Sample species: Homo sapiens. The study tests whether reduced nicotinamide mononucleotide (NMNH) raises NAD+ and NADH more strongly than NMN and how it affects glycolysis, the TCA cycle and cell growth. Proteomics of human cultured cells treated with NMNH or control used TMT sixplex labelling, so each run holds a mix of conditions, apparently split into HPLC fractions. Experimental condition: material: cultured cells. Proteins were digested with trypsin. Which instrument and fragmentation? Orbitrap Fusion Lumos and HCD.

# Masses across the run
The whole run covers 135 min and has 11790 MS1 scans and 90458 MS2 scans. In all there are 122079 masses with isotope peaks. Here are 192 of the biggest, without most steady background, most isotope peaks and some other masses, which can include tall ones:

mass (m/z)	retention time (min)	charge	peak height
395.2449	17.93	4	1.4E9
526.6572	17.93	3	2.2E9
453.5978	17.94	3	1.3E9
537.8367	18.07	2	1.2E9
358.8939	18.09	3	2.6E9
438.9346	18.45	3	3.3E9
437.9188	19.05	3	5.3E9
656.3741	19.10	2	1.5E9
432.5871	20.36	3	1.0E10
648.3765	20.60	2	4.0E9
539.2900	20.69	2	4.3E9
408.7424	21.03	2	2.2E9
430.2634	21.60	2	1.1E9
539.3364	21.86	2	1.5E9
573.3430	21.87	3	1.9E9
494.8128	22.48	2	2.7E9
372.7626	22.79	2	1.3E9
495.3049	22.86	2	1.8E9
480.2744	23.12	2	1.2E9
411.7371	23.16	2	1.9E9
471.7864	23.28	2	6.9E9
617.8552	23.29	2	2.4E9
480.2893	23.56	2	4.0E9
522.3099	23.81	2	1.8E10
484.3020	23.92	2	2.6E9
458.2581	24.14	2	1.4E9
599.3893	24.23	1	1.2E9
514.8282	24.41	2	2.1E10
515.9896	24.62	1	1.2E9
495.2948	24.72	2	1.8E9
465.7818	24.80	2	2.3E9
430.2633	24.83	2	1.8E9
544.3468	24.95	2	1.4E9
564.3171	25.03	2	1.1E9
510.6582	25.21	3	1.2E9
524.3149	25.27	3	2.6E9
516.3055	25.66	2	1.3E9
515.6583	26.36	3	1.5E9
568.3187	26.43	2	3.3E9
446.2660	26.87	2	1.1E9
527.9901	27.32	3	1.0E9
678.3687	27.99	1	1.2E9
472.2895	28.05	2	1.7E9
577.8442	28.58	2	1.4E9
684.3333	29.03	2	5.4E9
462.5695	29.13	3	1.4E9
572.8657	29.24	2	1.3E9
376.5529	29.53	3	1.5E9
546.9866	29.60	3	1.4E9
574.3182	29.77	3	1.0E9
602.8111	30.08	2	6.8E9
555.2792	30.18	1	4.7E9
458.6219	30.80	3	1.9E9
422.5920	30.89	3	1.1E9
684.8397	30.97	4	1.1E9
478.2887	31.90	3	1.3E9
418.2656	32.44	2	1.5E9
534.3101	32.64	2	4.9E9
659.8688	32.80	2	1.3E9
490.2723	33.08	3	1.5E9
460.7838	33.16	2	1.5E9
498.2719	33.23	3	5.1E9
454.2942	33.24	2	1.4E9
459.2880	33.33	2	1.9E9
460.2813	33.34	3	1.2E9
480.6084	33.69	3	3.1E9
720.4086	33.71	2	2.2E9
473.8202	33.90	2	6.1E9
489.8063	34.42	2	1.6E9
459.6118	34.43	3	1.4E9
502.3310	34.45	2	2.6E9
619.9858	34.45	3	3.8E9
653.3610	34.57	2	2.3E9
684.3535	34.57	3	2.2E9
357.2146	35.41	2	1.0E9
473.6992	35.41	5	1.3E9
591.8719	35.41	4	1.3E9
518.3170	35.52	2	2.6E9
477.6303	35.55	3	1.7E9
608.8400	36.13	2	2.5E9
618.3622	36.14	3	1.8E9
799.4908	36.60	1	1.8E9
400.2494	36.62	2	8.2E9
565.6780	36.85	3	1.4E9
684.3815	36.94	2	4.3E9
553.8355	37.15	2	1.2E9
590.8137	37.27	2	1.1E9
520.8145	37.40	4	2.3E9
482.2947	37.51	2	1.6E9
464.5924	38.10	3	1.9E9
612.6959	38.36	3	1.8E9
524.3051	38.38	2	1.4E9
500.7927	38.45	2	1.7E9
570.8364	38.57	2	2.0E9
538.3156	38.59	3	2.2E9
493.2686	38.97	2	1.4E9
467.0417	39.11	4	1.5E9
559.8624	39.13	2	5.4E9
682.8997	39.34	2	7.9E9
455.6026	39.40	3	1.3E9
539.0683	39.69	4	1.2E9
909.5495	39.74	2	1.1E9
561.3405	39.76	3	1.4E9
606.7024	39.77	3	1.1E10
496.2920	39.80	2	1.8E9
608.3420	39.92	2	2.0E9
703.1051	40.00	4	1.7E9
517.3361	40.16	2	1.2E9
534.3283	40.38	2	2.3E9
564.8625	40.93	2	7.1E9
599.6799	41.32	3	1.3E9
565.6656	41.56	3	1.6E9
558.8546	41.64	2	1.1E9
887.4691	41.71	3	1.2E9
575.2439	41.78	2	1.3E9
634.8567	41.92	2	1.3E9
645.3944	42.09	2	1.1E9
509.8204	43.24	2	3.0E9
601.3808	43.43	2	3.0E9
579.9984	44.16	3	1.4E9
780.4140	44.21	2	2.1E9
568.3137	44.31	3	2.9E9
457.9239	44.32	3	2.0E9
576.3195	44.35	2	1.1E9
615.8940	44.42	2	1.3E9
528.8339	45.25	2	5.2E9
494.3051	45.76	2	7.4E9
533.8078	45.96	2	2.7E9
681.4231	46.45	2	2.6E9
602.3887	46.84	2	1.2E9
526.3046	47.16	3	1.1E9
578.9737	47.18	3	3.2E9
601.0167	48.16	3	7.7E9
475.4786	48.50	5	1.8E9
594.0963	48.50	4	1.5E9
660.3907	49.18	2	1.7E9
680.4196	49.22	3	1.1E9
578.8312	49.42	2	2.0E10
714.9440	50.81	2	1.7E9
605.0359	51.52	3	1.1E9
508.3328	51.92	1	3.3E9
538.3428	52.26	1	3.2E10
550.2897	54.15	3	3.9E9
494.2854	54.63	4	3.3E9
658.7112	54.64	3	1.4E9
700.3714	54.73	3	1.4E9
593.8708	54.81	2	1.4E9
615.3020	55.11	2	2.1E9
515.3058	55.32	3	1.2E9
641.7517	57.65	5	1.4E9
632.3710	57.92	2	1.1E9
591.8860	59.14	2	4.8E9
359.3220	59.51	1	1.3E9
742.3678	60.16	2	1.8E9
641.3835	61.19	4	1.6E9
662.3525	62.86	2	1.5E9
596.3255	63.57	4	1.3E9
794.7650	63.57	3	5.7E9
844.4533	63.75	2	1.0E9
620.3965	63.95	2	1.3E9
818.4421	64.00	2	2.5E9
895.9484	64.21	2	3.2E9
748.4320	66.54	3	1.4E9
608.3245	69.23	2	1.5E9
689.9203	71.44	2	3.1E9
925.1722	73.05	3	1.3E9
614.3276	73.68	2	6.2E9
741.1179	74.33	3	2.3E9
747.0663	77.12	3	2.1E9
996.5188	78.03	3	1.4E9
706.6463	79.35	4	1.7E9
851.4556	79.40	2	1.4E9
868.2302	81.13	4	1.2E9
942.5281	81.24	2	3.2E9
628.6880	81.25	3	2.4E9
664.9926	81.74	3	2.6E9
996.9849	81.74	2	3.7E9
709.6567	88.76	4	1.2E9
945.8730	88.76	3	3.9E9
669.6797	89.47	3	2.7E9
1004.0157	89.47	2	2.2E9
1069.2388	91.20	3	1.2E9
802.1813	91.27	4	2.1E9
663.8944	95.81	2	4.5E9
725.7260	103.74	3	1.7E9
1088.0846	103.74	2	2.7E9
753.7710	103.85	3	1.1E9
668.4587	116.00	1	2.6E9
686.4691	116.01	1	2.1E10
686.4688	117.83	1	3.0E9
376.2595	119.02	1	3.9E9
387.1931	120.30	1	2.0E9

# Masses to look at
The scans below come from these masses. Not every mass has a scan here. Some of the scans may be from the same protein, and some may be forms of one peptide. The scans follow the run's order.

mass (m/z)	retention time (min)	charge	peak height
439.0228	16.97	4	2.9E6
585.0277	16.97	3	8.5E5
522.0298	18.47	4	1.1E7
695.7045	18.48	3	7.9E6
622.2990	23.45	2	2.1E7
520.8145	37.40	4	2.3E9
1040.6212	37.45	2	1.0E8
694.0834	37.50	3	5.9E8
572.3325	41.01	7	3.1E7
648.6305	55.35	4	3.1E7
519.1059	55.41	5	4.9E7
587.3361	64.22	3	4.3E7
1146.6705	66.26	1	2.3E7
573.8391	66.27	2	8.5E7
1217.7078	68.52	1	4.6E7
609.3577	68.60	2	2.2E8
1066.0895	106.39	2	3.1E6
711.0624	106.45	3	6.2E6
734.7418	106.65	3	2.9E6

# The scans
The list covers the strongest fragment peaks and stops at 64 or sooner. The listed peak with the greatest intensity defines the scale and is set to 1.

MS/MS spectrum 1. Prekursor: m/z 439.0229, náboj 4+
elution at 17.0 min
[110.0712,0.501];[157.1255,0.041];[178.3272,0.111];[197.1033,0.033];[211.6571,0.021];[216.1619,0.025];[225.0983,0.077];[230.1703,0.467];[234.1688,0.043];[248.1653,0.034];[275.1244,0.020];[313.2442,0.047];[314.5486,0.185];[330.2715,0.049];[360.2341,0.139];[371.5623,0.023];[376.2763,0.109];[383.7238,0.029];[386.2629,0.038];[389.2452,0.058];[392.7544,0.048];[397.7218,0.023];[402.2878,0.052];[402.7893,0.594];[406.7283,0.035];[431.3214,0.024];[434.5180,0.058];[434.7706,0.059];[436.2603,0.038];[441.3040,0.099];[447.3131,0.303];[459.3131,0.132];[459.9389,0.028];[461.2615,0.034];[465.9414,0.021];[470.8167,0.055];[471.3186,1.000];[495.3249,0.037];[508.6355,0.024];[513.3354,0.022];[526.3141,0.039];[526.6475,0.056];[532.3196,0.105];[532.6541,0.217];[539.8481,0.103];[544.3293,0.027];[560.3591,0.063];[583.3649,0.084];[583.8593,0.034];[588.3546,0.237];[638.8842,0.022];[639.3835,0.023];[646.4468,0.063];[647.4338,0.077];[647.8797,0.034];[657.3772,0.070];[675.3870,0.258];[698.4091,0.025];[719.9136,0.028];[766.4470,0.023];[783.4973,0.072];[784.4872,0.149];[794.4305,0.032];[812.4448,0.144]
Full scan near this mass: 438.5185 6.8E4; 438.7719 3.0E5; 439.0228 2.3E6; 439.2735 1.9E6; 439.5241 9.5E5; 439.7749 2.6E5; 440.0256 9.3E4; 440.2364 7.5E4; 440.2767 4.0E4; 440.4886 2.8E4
Ion assignments: 471.3186 (y4^2+), 402.7893 (y3^2+), 110.0712 (H immonium), 230.1703 (intact tag), 447.3131 (y2), 675.3870 (b4), 588.3546 (b3), 314.5486 (y4^3+), 812.4448 (b5), 360.2341 (y5^3+), 459.3131 (b2), 376.2763 (y1), 539.8481 (y5^2+), 441.3040 (b2-H2O), 583.3649 (y6^2+), 225.0983 (int. SH), 657.3772 (b4-H2O), 560.3591 (a3), 434.7706 (p-NH3^4+), 389.2452 (y6^3+), 434.5180 (p-H2O^4+), 330.2715 (a1), 436.2603 (b7^3+), 495.3249 (int. HK[TMT6plex]), 406.7283 (b5^2+), 647.8797 (y7^2+), 197.1033 (int. SH-CO), 794.4305 (b5-H2O), 459.9389 (b8^3+), 698.4091 (y8^2+), 431.3214 (a2), 639.3835 (y7-H2O^2+ isotope), 397.7218 (b5-H2O^2+), 638.8842 (y7-H2O^2+), 465.9414 (y8^3+), 275.1244 (int. HH)
Possible sequences: {"K[TMT6plex]TESHHK[TMT6plex]AK[TMT6plex]": "high", "[TMT6plex]-KTESHHK[TMT6plex]AK[TMT6plex]": "very low"}
The fragments leave the site open.

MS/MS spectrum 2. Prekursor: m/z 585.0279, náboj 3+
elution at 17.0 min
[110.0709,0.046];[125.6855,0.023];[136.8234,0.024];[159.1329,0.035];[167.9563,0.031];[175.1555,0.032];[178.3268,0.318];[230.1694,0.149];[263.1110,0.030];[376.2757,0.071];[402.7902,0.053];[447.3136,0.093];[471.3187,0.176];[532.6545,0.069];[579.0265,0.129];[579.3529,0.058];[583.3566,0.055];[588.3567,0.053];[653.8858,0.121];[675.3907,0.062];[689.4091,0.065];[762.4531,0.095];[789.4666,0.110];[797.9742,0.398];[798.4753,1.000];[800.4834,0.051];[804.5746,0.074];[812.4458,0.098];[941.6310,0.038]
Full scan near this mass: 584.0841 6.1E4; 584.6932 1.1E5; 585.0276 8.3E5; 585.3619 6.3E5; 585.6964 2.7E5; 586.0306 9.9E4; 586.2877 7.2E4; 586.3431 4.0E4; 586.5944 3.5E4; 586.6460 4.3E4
The same neutral mass as scan 1, at another charge and at about the same time. A modification may sit on another residue here, which would move the fragments between the two sites. Shared peaks include that scan's b3, b4, b5, y1, y2, y3^2+ and y4^2+.
Ion assignments: 471.3187 (y4^2+), 230.1694 (intact tag), 579.0265 (p-H2O^3+), 653.8858 (b7^2+), 812.4458 (b5), 447.3136 (y2), 804.5746 (y3), 376.2757 (y1), 689.4091 (b8^2+), 675.3907 (b4), 579.3529 (p-NH3^3+), 402.7902 (y3^2+), 588.3567 (b3), 110.0709 (H immonium), 941.6310 (y4)
Possible sequences: {"[TMT6plex]-KTESHHK[TMT6plex]AK[TMT6plex]": "low", "K[TMT6plex]TESHHK[TMT6plex]AK[TMT6plex]": "low"}
The fragments leave the site open.

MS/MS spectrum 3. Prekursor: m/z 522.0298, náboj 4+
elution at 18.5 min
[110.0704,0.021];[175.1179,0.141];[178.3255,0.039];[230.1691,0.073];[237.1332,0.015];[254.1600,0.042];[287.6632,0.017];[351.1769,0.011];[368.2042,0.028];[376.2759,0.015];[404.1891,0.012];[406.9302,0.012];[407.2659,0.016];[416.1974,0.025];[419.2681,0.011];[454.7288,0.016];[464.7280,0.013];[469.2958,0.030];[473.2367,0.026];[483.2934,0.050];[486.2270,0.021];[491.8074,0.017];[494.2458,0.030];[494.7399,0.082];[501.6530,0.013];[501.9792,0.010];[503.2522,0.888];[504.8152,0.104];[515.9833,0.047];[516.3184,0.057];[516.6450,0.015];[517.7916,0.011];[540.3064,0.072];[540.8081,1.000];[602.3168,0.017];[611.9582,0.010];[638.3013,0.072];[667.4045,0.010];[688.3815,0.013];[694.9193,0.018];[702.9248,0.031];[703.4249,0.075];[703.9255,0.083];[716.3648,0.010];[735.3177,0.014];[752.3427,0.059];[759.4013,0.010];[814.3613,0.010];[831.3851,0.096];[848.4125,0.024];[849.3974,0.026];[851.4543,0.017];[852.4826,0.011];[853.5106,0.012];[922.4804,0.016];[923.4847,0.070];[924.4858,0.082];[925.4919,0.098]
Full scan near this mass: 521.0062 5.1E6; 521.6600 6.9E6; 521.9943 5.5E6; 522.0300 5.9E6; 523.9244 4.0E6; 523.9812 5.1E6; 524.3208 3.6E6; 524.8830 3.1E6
Ion assignments: 540.8081 (b5^2+), 503.2522 (y8^2+), 175.1179 (y1), 494.7399 (y8-NH3^2+), 230.1691 (intact tag), 638.3013 (y5), 752.3427 (y6), 483.2934 (b4^2+), 254.1600 (int. PR), 494.2458 (y8-H2O^2+), 368.2042 (int. PRN), 110.0704 (H immonium), 602.3168 (int. PRNPH), 454.7288 (y7^2+), 735.3177 (y6-NH3), 688.3815 (int. K[TMT6plex]SQD), 404.1891 (y3), 419.2681 (b3^2+)
Possible sequences: {"[TMT6plex]-YK[TMT6plex]SQDPRNPHNDR": "very high"}

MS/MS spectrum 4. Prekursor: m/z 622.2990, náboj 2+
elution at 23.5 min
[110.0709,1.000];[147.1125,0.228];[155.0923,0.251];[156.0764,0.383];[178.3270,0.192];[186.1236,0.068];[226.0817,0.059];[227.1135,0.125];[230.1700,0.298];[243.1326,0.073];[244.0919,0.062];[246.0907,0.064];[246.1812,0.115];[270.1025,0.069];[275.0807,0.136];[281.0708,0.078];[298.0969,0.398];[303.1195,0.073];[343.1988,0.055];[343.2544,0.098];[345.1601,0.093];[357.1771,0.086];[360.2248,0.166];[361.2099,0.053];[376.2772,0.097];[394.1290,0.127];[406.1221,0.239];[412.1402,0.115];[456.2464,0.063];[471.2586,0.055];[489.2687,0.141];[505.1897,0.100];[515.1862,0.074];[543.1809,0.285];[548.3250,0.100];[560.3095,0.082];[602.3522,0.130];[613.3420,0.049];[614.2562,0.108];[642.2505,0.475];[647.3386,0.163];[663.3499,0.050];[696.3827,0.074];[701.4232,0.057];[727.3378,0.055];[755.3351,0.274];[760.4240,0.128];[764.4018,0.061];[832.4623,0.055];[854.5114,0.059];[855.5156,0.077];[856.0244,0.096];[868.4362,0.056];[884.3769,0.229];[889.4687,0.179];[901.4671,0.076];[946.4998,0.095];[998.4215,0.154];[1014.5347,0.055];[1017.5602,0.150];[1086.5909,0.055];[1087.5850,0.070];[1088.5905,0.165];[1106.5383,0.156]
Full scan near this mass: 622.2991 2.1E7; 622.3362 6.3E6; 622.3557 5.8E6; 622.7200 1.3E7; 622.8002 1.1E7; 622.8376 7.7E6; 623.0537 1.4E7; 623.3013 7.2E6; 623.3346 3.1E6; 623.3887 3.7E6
Ion assignments: no assignments
Possible sequences: unassigned

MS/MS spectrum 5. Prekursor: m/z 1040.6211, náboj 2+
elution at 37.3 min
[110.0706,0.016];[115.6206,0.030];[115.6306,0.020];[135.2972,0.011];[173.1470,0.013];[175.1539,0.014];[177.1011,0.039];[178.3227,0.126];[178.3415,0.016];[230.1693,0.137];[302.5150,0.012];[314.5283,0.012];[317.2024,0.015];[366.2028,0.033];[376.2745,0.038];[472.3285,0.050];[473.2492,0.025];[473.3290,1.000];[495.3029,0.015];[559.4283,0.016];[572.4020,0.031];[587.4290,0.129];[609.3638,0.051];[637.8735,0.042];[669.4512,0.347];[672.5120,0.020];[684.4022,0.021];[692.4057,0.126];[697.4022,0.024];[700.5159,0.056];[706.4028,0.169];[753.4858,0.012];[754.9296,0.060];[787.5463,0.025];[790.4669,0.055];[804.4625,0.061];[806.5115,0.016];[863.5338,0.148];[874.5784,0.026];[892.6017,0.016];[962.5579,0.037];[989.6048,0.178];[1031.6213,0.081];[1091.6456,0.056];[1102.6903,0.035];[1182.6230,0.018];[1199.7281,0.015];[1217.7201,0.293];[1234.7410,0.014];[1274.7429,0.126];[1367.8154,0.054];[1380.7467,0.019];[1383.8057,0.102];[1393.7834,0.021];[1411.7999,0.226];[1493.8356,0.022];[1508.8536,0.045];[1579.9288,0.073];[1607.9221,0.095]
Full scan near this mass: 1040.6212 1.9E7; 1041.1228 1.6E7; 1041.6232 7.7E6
Ion assignments: 473.3290 (y2), 669.4512 (y4), 1217.7201 (b7), 1411.7999 (b9), 989.6048 (b5), 706.4028 (b9^2+), 863.5338 (y6), 230.1693 (intact tag), 587.4290 (b1), 1274.7429 (b8), 1383.8057 (a9), 1607.9221 (b11), 1031.6213 (p-H2O^2+), 1579.9288 (a11), 804.4625 (b11^2+), 754.9296 (b10^2+), 700.5159 (b2), 1091.6456 (y8), 609.3638 (b7^2+), 1508.8536 (b10), 637.8735 (b8^2+), 376.2745 (y1), 1102.6903 (b6), 572.4020 (y3), 874.5784 (b4), 787.5463 (b3), 697.4022 (b9-H2O^2+), 1393.7834 (b9-H2O), 1380.7467 (y11), 110.0706 (H immonium), 806.5115 (y5)
Possible sequences: {"[TMT6plex]-K[TMT6plex]ISSDLDGHPVPK[TMT6plex]": "very high"}

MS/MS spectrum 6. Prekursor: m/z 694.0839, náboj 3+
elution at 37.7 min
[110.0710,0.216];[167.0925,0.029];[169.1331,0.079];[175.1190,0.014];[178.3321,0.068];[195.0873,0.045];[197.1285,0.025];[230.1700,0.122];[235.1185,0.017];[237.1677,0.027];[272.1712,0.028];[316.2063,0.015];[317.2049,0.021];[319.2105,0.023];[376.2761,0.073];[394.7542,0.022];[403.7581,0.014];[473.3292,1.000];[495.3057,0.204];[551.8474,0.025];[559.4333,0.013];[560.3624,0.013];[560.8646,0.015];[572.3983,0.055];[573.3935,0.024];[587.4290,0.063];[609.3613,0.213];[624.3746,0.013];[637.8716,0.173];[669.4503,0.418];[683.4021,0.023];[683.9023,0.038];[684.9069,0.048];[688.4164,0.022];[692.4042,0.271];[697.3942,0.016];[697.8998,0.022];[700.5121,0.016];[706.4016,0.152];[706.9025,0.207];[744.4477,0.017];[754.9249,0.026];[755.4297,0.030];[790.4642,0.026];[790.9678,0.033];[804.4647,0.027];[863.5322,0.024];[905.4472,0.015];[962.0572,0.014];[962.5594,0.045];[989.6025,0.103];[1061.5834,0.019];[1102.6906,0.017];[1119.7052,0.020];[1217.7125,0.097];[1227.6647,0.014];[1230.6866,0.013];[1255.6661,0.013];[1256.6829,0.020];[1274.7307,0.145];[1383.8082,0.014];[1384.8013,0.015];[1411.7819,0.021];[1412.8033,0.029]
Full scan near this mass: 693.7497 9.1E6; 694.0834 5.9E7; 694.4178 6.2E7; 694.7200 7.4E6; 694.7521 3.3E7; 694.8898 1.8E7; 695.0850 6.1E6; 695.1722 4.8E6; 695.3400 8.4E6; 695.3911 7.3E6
Same neutral mass as scan 5, in a different charge state and at about the same time. Recurring here: that scan's b9^2+, b10^2+, b11^2+, y1, y2, y3, y4 and y6.
Ion assignments: 473.3292 (y2), 669.4503 (y4), 110.0710 (H immonium), 609.3613 (b7^2+), 706.9025 (b9^2+ isotope), 495.3057 (b5^2+), 637.8716 (b8^2+), 706.4016 (b9^2+), 1274.7307 (b8), 230.1700 (intact tag), 989.6025 (b5), 1217.7125 (b7), 169.1331 (int. PV-CO), 376.2761 (y1), 587.4290 (b1), 572.3983 (y3), 195.0873 (int. GH), 755.4297 (b10^2+ isotope), 167.0925 (int. GH-CO), 804.4647 (b11^2+), 237.1677 (y2^2+), 754.9249 (b10^2+), 197.1285 (int. PV), 551.8474 (b6^2+), 863.5322 (y6), 697.8998 (b9-H2O^2+ isotope), 1102.6906 (b6), 235.1185 (int. HP), 700.5121 (b2), 697.3942 (b9-H2O^2+), 403.7581 (y5^2+), 559.4333 (a1)
Possible sequences: {"[TMT6plex]-K[TMT6plex]ISSDLDGHPVPK[TMT6plex]": "very high"}

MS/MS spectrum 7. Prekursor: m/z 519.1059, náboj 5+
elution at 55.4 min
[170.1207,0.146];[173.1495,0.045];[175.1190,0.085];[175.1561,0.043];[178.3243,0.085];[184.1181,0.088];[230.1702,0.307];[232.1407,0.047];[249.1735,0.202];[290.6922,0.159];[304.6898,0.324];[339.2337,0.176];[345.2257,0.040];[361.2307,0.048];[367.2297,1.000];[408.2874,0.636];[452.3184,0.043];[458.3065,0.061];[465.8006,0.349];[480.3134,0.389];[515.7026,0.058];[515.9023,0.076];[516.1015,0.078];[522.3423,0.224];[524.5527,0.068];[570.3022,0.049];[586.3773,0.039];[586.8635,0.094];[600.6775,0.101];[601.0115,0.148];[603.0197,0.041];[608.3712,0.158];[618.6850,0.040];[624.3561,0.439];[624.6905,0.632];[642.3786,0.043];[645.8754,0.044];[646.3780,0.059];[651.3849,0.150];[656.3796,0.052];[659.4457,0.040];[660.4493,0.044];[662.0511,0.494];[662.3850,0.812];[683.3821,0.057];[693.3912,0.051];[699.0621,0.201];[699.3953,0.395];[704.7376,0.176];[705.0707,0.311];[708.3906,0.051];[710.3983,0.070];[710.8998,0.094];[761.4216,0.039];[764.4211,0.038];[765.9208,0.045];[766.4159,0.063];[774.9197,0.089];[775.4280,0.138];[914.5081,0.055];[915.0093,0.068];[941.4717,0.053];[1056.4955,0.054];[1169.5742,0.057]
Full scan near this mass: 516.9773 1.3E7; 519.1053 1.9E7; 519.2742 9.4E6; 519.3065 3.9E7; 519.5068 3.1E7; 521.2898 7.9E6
Ion assignments: 367.2297 (b1), 662.3850 (y15^3+ isotope), 408.2874 (y5^2+), 624.6905 (y14^3+ isotope), 662.0511 (y15^3+), 624.3561 (y14^3+), 480.3134 (b2), 465.8006 (y6^2+), 304.6898 (b3^2+), 705.0707 (y16^3+ isotope), 230.1702 (intact tag), 522.3423 (y7^2+), 704.7376 (y16^3+), 339.2337 (a1), 608.3712 (b3), 651.3849 (y9^2+), 601.0115 (y13^3+ isotope), 775.4280 (b11^2+ isotope), 600.6775 (y13^3+), 710.8998 (b10^2+ isotope), 586.8635 (y8^2+), 774.9197 (b11^2+), 184.1181 (b1^2+), 175.1190 (y1), 516.1015 (p-NH3^5+ 2nd isotope), 515.9023 (p-NH3^5+ isotope), 710.3983 (b10^2+), 766.4159 (y11^2+ isotope), 458.3065 (y4), 646.3780 (b9^2+ isotope), 515.7026 (p-NH3^5+), 361.2307 (b4^2+), 232.1407 (y2), 765.9208 (y11^2+), 645.8754 (b9^2+), 642.3786 (y9-H2O^2+), 452.3184 (a2), 345.2257 (y3), 586.3773 (int. LN[Deamidated]K[TMT6plex])
Possible sequences: {"[TMT6plex]-HLQLAIRNDEELN[Deamidated]K[TMT6plex]LLGR": "very high"}

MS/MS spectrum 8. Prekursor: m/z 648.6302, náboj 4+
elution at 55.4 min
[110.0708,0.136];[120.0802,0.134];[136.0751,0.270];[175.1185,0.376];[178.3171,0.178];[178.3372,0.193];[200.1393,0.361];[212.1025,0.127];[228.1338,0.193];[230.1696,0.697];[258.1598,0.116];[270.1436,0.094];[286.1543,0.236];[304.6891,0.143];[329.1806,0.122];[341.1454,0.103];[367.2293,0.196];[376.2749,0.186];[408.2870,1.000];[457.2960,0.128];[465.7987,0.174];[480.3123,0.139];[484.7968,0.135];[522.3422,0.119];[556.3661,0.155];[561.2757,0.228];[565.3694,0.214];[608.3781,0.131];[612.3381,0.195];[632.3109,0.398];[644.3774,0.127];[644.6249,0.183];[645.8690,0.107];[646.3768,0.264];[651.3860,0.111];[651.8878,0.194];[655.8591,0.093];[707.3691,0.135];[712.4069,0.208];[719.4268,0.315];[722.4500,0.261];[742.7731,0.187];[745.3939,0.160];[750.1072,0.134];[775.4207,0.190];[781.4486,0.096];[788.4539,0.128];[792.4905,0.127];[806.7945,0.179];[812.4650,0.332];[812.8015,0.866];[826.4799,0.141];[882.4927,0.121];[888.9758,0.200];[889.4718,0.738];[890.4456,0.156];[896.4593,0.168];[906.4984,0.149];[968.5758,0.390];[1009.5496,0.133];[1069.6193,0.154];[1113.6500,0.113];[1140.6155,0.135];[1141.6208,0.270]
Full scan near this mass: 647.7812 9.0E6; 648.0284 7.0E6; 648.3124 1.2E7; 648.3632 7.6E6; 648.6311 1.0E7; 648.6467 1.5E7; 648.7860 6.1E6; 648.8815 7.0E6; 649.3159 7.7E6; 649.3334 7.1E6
Same neutral mass as scan 7, at another charge and at about the same time. The peaks in common include scan 7's b2, b3, b3^2+, y1, y5^2+, y6^2+, y7^2+ and y9^2+.
Ion assignments: 408.2870 (y5^2+), 230.1696 (intact tag), 175.1185 (y1), 888.9758 (b13^2+), 367.2293 (b1), 644.6249 (p-NH3^4+ isotope), 465.7987 (y6^2+), 304.6891 (b3^2+), 480.3123 (b2), 110.0708 (H immonium), 608.3781 (b3), 792.4905 (b5), 644.3774 (p-NH3^4+), 522.3422 (y7^2+), 651.3860 (y9^2+)
Possible sequences: {"[TMT6plex]-HLQLAIRNDEELN[Deamidated]K[TMT6plex]LLGR": "very high"}

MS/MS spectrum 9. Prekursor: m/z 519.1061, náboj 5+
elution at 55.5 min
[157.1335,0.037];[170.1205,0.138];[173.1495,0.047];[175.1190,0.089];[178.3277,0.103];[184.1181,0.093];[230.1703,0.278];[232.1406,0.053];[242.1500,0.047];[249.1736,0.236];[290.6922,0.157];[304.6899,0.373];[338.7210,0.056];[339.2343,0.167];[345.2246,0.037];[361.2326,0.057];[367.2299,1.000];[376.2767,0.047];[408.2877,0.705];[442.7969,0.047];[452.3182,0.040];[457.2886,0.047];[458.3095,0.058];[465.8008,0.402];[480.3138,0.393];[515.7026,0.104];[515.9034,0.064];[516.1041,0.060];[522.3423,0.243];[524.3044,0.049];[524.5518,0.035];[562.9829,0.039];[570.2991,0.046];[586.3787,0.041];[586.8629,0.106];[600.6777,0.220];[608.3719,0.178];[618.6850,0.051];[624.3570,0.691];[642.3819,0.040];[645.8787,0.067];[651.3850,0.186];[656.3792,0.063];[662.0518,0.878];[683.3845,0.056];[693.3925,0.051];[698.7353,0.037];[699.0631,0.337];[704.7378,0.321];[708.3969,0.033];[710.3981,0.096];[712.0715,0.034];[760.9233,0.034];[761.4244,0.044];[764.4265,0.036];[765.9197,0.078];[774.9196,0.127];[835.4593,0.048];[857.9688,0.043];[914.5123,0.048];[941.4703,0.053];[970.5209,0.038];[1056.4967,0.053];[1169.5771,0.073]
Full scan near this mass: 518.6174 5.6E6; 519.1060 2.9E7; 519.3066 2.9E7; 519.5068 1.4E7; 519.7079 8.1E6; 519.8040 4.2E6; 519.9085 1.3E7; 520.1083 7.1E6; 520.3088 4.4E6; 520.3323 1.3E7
Same precursor as scan 7 and at about the same time. Recurring here: scan 7's y7^2+, y8^2+, y9^2+, y11^2+, y13^3+, y14^3+, y15^3+ and y16^3+.
Ion assignments: 367.2299 (b1), 662.0518 (y15^3+), 408.2877 (y5^2+), 624.3570 (y14^3+), 465.8008 (y6^2+), 480.3138 (b2), 304.6899 (b3^2+), 704.7378 (y16^3+), 230.1703 (intact tag), 522.3423 (y7^2+), 600.6777 (y13^3+), 651.3850 (y9^2+), 608.3719 (b3), 339.2343 (a1), 774.9196 (b11^2+), 586.8629 (y8^2+), 515.7026 (p-NH3^5+), 710.3981 (b10^2+), 184.1181 (b1^2+), 175.1190 (y1), 765.9197 (y11^2+), 645.8787 (b9^2+), 515.9034 (p-NH3^5+ isotope), 516.1041 (p-NH3^5+ 2nd isotope), 458.3095 (y4), 361.2326 (b4^2+), 232.1406 (y2), 835.4593 (y12-NH3^2+), 242.1500 (int. LQ), 457.2886 (y6-NH3^2+), 586.3787 (int. LN[Deamidated]K[TMT6plex]), 642.3819 (y9-H2O^2+), 452.3182 (a2), 562.9829 (y12^3+), 345.2246 (y3), 712.0715 (b14^3+)
Possible sequences: {"[TMT6plex]-HLQLAIRNDEELN[Deamidated]K[TMT6plex]LLGR": "very high"}

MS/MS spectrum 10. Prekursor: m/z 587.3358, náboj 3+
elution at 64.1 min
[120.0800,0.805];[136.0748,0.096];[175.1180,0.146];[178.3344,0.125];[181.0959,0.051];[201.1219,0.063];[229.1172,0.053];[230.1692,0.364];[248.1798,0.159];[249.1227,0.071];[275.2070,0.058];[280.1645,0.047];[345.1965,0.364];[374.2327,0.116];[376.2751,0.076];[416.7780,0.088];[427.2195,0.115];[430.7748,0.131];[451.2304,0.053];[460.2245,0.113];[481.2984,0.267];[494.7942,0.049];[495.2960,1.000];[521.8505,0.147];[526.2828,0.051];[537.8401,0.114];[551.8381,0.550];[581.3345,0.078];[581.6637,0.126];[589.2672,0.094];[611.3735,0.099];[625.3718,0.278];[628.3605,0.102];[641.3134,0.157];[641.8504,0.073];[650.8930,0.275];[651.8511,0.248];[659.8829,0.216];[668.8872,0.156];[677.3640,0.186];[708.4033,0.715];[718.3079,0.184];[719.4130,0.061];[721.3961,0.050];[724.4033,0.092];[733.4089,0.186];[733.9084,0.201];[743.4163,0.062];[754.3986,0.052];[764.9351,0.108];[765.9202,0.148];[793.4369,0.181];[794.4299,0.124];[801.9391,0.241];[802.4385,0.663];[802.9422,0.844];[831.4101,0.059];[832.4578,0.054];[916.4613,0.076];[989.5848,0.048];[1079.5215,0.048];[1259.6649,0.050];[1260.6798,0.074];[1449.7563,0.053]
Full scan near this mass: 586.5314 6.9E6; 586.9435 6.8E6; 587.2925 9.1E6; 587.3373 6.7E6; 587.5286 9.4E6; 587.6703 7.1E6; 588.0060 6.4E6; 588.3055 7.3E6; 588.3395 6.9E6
Ion assignments: 230.1692 (intact tag), 345.1965 (b1), 650.8930 (y9^2+), 651.8511 (b7^2+), 718.3079 (b4), 521.8505 (y7^2+), 175.1180 (y1), 581.6637 (p-NH3^3+), 460.2245 (b2), 764.9351 (b9^2+), 589.2672 (b3), 581.3345 (p-H2O^3+)
Possible sequences: {"[TMT6plex]-N[Deamidated]DEELNK[TMT6plex]LLGR": "very high"}

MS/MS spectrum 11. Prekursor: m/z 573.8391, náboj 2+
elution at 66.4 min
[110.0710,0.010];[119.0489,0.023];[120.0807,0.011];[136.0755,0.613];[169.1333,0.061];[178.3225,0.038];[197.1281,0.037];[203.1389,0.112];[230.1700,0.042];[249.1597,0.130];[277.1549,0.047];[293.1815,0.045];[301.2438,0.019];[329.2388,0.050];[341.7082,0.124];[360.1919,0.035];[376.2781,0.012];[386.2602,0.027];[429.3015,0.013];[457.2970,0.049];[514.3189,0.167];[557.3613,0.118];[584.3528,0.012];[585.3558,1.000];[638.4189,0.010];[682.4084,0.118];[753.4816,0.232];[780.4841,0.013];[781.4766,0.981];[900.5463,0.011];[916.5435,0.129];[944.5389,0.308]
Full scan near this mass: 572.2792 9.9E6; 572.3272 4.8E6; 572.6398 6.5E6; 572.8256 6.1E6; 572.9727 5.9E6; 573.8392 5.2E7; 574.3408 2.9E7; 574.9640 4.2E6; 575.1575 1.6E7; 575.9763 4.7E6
Ion assignments: 585.3558 (b5), 781.4766 (b7), 136.0755 (Y immonium), 944.5389 (b8), 753.4816 (a7), 514.3189 (b4), 249.1597 (int. YL-CO), 916.5435 (a8), 682.4084 (b6), 557.3613 (a5), 203.1389 (y2), 169.1333 (int. PV-CO), 329.2388 (b1), 457.2970 (b3), 277.1549 (int. YL), 230.1700 (intact tag), 197.1281 (int. PV), 360.1919 (int. PVY), 386.2602 (b2), 301.2438 (a1), 429.3015 (a3)
Possible sequences: {"[TMT6plex]-VGAGAPVYLA": "very high"}

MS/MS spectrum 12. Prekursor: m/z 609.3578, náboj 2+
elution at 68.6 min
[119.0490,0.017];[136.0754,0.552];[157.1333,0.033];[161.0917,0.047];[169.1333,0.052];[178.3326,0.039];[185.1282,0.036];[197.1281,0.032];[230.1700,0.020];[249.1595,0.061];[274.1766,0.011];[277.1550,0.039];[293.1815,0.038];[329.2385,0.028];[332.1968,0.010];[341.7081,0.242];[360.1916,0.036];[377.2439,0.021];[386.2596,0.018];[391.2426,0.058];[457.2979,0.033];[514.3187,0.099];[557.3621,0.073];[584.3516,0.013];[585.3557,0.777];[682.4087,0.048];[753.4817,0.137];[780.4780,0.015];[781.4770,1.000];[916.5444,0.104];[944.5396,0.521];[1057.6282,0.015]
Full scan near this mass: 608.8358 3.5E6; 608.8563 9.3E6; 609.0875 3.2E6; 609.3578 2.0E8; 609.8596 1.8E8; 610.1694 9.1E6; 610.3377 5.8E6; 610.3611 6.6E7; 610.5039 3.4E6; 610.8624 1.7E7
Relative to scan 11, this peptide measures about 71.04 Da heavier. Recurring here: scan 11's b1, b2, b3, b4, b5, b6, b7 and b8. Shifted by that mass: scan 11's y2 to 274.1766 (y3 here).
Ion assignments: 781.4770 (b7), 585.3557 (b5), 136.0754 (Y immonium), 944.5396 (b8), 753.4817 (a7), 916.5444 (a8), 514.3187 (b4), 557.3621 (a5), 249.1595 (int. YL-CO), 169.1333 (int. PV-CO), 682.4087 (b6), 161.0917 (y2), 277.1550 (int. YL), 360.1916 (int. PVY), 185.1282 (int. LA), 457.2979 (b3), 157.1333 (int. LA-CO), 197.1281 (int. PV), 329.2385 (b1), 230.1700 (intact tag), 386.2596 (b2), 1057.6282 (b9), 274.1766 (y3)
Possible sequences: {"[TMT6plex]-VGAGAPVYLAA": "very high"}

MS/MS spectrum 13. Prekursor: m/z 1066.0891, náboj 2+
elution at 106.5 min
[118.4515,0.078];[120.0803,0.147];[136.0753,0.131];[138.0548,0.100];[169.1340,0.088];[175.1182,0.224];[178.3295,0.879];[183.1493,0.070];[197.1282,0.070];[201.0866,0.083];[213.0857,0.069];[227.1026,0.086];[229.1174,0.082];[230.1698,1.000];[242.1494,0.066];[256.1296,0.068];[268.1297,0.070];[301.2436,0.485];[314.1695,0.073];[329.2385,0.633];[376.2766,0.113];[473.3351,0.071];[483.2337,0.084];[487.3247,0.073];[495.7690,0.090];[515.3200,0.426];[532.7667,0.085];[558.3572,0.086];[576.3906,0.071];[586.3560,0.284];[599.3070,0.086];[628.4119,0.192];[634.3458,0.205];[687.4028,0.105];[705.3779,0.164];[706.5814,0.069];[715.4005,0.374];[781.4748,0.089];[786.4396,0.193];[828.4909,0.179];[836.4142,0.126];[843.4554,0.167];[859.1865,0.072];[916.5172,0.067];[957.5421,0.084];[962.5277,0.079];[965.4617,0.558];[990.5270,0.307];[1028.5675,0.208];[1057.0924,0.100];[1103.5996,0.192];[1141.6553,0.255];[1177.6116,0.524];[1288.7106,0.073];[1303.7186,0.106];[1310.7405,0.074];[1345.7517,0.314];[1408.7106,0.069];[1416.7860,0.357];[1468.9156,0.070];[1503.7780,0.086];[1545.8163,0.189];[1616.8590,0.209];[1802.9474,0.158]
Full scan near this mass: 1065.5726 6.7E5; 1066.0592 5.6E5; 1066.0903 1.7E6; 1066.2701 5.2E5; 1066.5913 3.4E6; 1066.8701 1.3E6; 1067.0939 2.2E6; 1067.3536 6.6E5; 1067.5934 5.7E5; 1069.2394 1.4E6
Ion assignments: 230.1698 (intact tag), 329.2385 (b1), 301.2436 (a1), 515.3200 (b2), 715.4005 (b4), 1416.7860 (y13), 1345.7517 (y12), 990.5270 (b7), 586.3560 (b3), 1141.6553 (y10), 175.1182 (y1), 1616.8590 (b13), 1028.5675 (y9), 786.4396 (b5), 628.4119 (y5), 1103.5996 (b8), 1545.8163 (y14), 828.4909 (y7), 843.4554 (b6), 1802.9474 (y16), 120.0803 (F immonium), 687.4028 (a4), 1057.0924 (p-H2O^2+), 1503.7780 (b12), 558.3572 (a3), 957.5421 (y8), 201.0866 (int. AE), 962.5277 (a7), 487.3247 (a2), 314.1695 (int. LAE), 1288.7106 (y11)
Possible sequences: {"[TMT6plex]-VWAEAGFLAEAELLNLR": "very high"}

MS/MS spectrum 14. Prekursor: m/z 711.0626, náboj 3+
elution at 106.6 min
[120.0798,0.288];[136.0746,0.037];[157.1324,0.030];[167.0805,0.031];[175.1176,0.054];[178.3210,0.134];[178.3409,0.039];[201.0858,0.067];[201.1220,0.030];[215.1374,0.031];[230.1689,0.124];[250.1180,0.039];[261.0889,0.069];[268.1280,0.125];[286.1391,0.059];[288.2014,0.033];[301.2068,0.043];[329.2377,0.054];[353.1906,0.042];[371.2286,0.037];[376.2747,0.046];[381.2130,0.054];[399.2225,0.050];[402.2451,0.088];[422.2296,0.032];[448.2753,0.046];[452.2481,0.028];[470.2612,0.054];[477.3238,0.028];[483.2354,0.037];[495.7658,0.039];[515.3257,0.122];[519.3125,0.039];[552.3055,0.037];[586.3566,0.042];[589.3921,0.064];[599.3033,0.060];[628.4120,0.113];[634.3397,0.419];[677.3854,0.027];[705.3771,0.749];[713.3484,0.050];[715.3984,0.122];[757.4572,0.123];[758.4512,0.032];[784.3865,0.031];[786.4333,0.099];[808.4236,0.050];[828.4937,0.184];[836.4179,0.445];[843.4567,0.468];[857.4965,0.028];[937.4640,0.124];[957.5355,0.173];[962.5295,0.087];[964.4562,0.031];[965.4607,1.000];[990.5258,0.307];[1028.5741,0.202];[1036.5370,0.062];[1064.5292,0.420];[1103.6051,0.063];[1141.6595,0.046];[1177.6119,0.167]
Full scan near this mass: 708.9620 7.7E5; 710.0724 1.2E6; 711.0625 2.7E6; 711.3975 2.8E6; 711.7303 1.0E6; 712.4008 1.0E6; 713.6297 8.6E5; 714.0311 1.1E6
Same neutral mass as scan 13, at another charge and at about the same time. Recurring here: scan 13's b7, b8, y1, y5, y7, y8, y9 and y10.
Ion assignments: 843.4567 (b6), 990.5258 (b7), 120.0798 (F immonium), 1028.5741 (y9), 828.4937 (y7), 957.5355 (y8), 230.1689 (intact tag), 757.4572 (y6), 715.3984 (b4), 628.4120 (y5), 786.4333 (b5), 402.2451 (y3), 962.5295 (a7), 201.0858 (int. AE), 1103.6051 (b8), 470.2612 (y8-H2O^2+), 329.2377 (b1), 175.1176 (y1), 1141.6595 (y10), 586.3566 (b3), 288.2014 (y2)
Possible sequences: {"[TMT6plex]-VWAEAGFLAEAELLNLR": "very high"}

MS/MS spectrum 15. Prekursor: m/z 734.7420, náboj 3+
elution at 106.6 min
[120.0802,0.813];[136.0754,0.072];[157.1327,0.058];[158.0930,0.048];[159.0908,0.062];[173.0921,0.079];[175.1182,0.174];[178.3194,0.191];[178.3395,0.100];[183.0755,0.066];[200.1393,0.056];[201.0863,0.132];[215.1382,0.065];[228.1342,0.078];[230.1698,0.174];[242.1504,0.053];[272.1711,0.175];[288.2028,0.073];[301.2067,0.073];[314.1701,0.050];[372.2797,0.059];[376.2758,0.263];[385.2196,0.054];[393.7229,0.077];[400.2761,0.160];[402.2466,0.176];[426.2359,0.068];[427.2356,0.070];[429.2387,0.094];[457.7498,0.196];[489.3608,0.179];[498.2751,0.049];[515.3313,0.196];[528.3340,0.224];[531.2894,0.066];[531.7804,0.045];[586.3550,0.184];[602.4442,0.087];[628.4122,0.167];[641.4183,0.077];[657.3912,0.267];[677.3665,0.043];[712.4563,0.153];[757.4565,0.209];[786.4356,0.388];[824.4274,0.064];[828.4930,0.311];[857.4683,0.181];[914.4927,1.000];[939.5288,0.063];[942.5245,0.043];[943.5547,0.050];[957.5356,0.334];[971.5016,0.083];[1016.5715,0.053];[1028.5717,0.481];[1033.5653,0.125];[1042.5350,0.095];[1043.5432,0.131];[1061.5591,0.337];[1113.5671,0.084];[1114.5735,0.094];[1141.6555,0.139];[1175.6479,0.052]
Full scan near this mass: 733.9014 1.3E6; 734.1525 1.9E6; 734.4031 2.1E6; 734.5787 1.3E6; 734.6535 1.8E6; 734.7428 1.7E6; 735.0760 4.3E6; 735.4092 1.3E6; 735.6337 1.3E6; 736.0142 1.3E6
Compared with scan 14, this peptide measures about 71.04 Da heavier. Recurring here: that scan's y2, y3, y5, y6, y7, y8, y9 and y10. Moved by the same mass: scan 14's b1 to 400.2761 (b2 here), b3 to 657.3912 (b4 here), b4 to 786.4356 (b5 here), b5 to 857.4683 (b6 here), b6 to 914.4927 (b7 here).
Ion assignments: 914.4927 (b7), 120.0802 (F immonium), 1028.5717 (y9), 786.4356 (b5), 1061.5591 (b8), 957.5356 (y8), 828.4930 (y7), 657.3912 (b4), 757.4565 (y6), 515.3313 (y4), 586.3550 (b3), 857.4683 (b6), 402.2466 (y3), 175.1182 (y1), 230.1698 (intact tag), 628.4122 (y5), 400.2761 (b2), 1141.6555 (y10), 201.0863 (int. AE), 1043.5432 (b8-H2O), 1033.5653 (a8), 173.0921 (int. AE-CO), 228.1342 (int. LN), 301.2067 (b1), 288.2028 (y2), 183.0755 (int. AE-H2O), 939.5288 (y8-H2O), 159.0908 (W immonium), 372.2797 (a2), 200.1393 (int. LN-CO), 385.2196 (y3-NH3), 314.1701 (int. LAE), 158.0930 (y1-NH3)
Possible sequences: {"[TMT6plex]-AVWAEAGFLAEAELLNLR": "very high"}

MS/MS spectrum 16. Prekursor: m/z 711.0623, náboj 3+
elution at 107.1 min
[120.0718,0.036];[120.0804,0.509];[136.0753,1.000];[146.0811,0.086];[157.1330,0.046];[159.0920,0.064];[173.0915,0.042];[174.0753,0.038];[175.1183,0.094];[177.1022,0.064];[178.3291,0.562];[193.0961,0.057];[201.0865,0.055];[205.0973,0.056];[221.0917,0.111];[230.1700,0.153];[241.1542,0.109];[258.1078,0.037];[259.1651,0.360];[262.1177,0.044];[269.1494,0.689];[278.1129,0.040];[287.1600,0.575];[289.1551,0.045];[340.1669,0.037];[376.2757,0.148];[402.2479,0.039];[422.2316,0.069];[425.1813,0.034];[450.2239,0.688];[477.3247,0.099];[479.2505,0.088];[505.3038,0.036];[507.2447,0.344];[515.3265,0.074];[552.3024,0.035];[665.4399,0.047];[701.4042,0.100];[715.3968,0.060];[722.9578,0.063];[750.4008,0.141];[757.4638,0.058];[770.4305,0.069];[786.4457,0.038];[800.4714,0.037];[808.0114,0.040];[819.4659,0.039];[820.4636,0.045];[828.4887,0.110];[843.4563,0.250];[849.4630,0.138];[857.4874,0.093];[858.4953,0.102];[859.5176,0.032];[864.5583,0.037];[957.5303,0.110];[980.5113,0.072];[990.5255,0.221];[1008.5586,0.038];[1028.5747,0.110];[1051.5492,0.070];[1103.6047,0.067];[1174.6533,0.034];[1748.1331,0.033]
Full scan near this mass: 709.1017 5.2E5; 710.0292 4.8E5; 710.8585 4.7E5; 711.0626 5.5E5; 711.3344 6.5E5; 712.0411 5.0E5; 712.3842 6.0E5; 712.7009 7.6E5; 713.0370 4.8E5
Same precursor as scan 14 and at about the same time. The peaks in common include scan 14's b7, b8, y1, y3, y6, y7, y8 and y9.
Ion assignments: 120.0804 (F immonium), 843.4563 (b6), 990.5255 (b7), 230.1700 (intact tag), 957.5303 (y8), 828.4887 (y7), 1028.5747 (y9), 175.1183 (y1), 515.3265 (b2), 1103.6047 (b8), 159.0920 (W immonium), 715.3968 (b4), 757.4638 (y6), 402.2479 (y3), 786.4457 (b5), 258.1078 (int. EAG), 1174.6533 (b9)
Possible sequences: {"[TMT6plex]-VWAEAGFLAEAELLNLR": "very high"}

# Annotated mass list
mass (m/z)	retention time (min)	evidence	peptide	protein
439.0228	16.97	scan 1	K[TMT6plex]TESHHK[TMT6plex]AK[TMT6plex] (site uncertain)	H2AC4 (or a close relative)
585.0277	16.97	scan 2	[TMT6plex]-KTESHHK[TMT6plex]AK[TMT6plex] (site uncertain)	H2AC4 (or a close relative)
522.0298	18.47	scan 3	[TMT6plex]-YK[TMT6plex]SQDPRNPHNDR	TKT
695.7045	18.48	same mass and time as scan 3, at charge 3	[TMT6plex]-YK[TMT6plex]SQDPRNPHNDR	TKT
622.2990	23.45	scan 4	no label	-
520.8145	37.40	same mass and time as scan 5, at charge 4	[TMT6plex]-K[TMT6plex]ISSDLDGHPVPK[TMT6plex]	TKT
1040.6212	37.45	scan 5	[TMT6plex]-K[TMT6plex]ISSDLDGHPVPK[TMT6plex]	TKT
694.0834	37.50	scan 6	[TMT6plex]-K[TMT6plex]ISSDLDGHPVPK[TMT6plex]	TKT
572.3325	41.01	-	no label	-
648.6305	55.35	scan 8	[TMT6plex]-HLQLAIRNDEELN[Deamidated]K[TMT6plex]LLGR	H2AC4 (or a close relative)
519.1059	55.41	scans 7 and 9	[TMT6plex]-HLQLAIRNDEELN[Deamidated]K[TMT6plex]LLGR	H2AC4 (or a close relative)
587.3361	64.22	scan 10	[TMT6plex]-N[Deamidated]DEELNK[TMT6plex]LLGR	H2AC4 (or a close relative)
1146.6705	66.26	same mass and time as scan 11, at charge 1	[TMT6plex]-VGAGAPVYLA	H2AC4 (or a close relative)
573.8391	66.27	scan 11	[TMT6plex]-VGAGAPVYLA	H2AC4 (or a close relative)
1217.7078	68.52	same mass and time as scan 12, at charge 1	[TMT6plex]-VGAGAPVYLAA	H2AC4 (or a close relative)
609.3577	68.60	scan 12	[TMT6plex]-VGAGAPVYLAA	H2AC4 (or a close relative)
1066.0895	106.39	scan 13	[TMT6plex]-VWAEAGFLAEAELLNLR	TKT
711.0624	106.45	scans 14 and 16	[TMT6plex]-VWAEAGFLAEAELLNLR	TKT
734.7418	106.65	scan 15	[TMT6plex]-AVWAEAGFLAEAELLNLR	TKT

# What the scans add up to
- Scans 1, 2, 7, 8, 9, 10, 11 and 12: 5 peptides of Histone H2A type 1-B/E (H2AC4, P04908). These scans cover residues 44-54, 83-100 and 120-128 of its 130 residues. Each could also come from a close relative.
- Scans 3, 5, 6, 13, 14, 15 and 16: 4 peptides of Transketolase (TKT, P29401). These scans cover residues 58-70 and 84-114 of its 623 residues.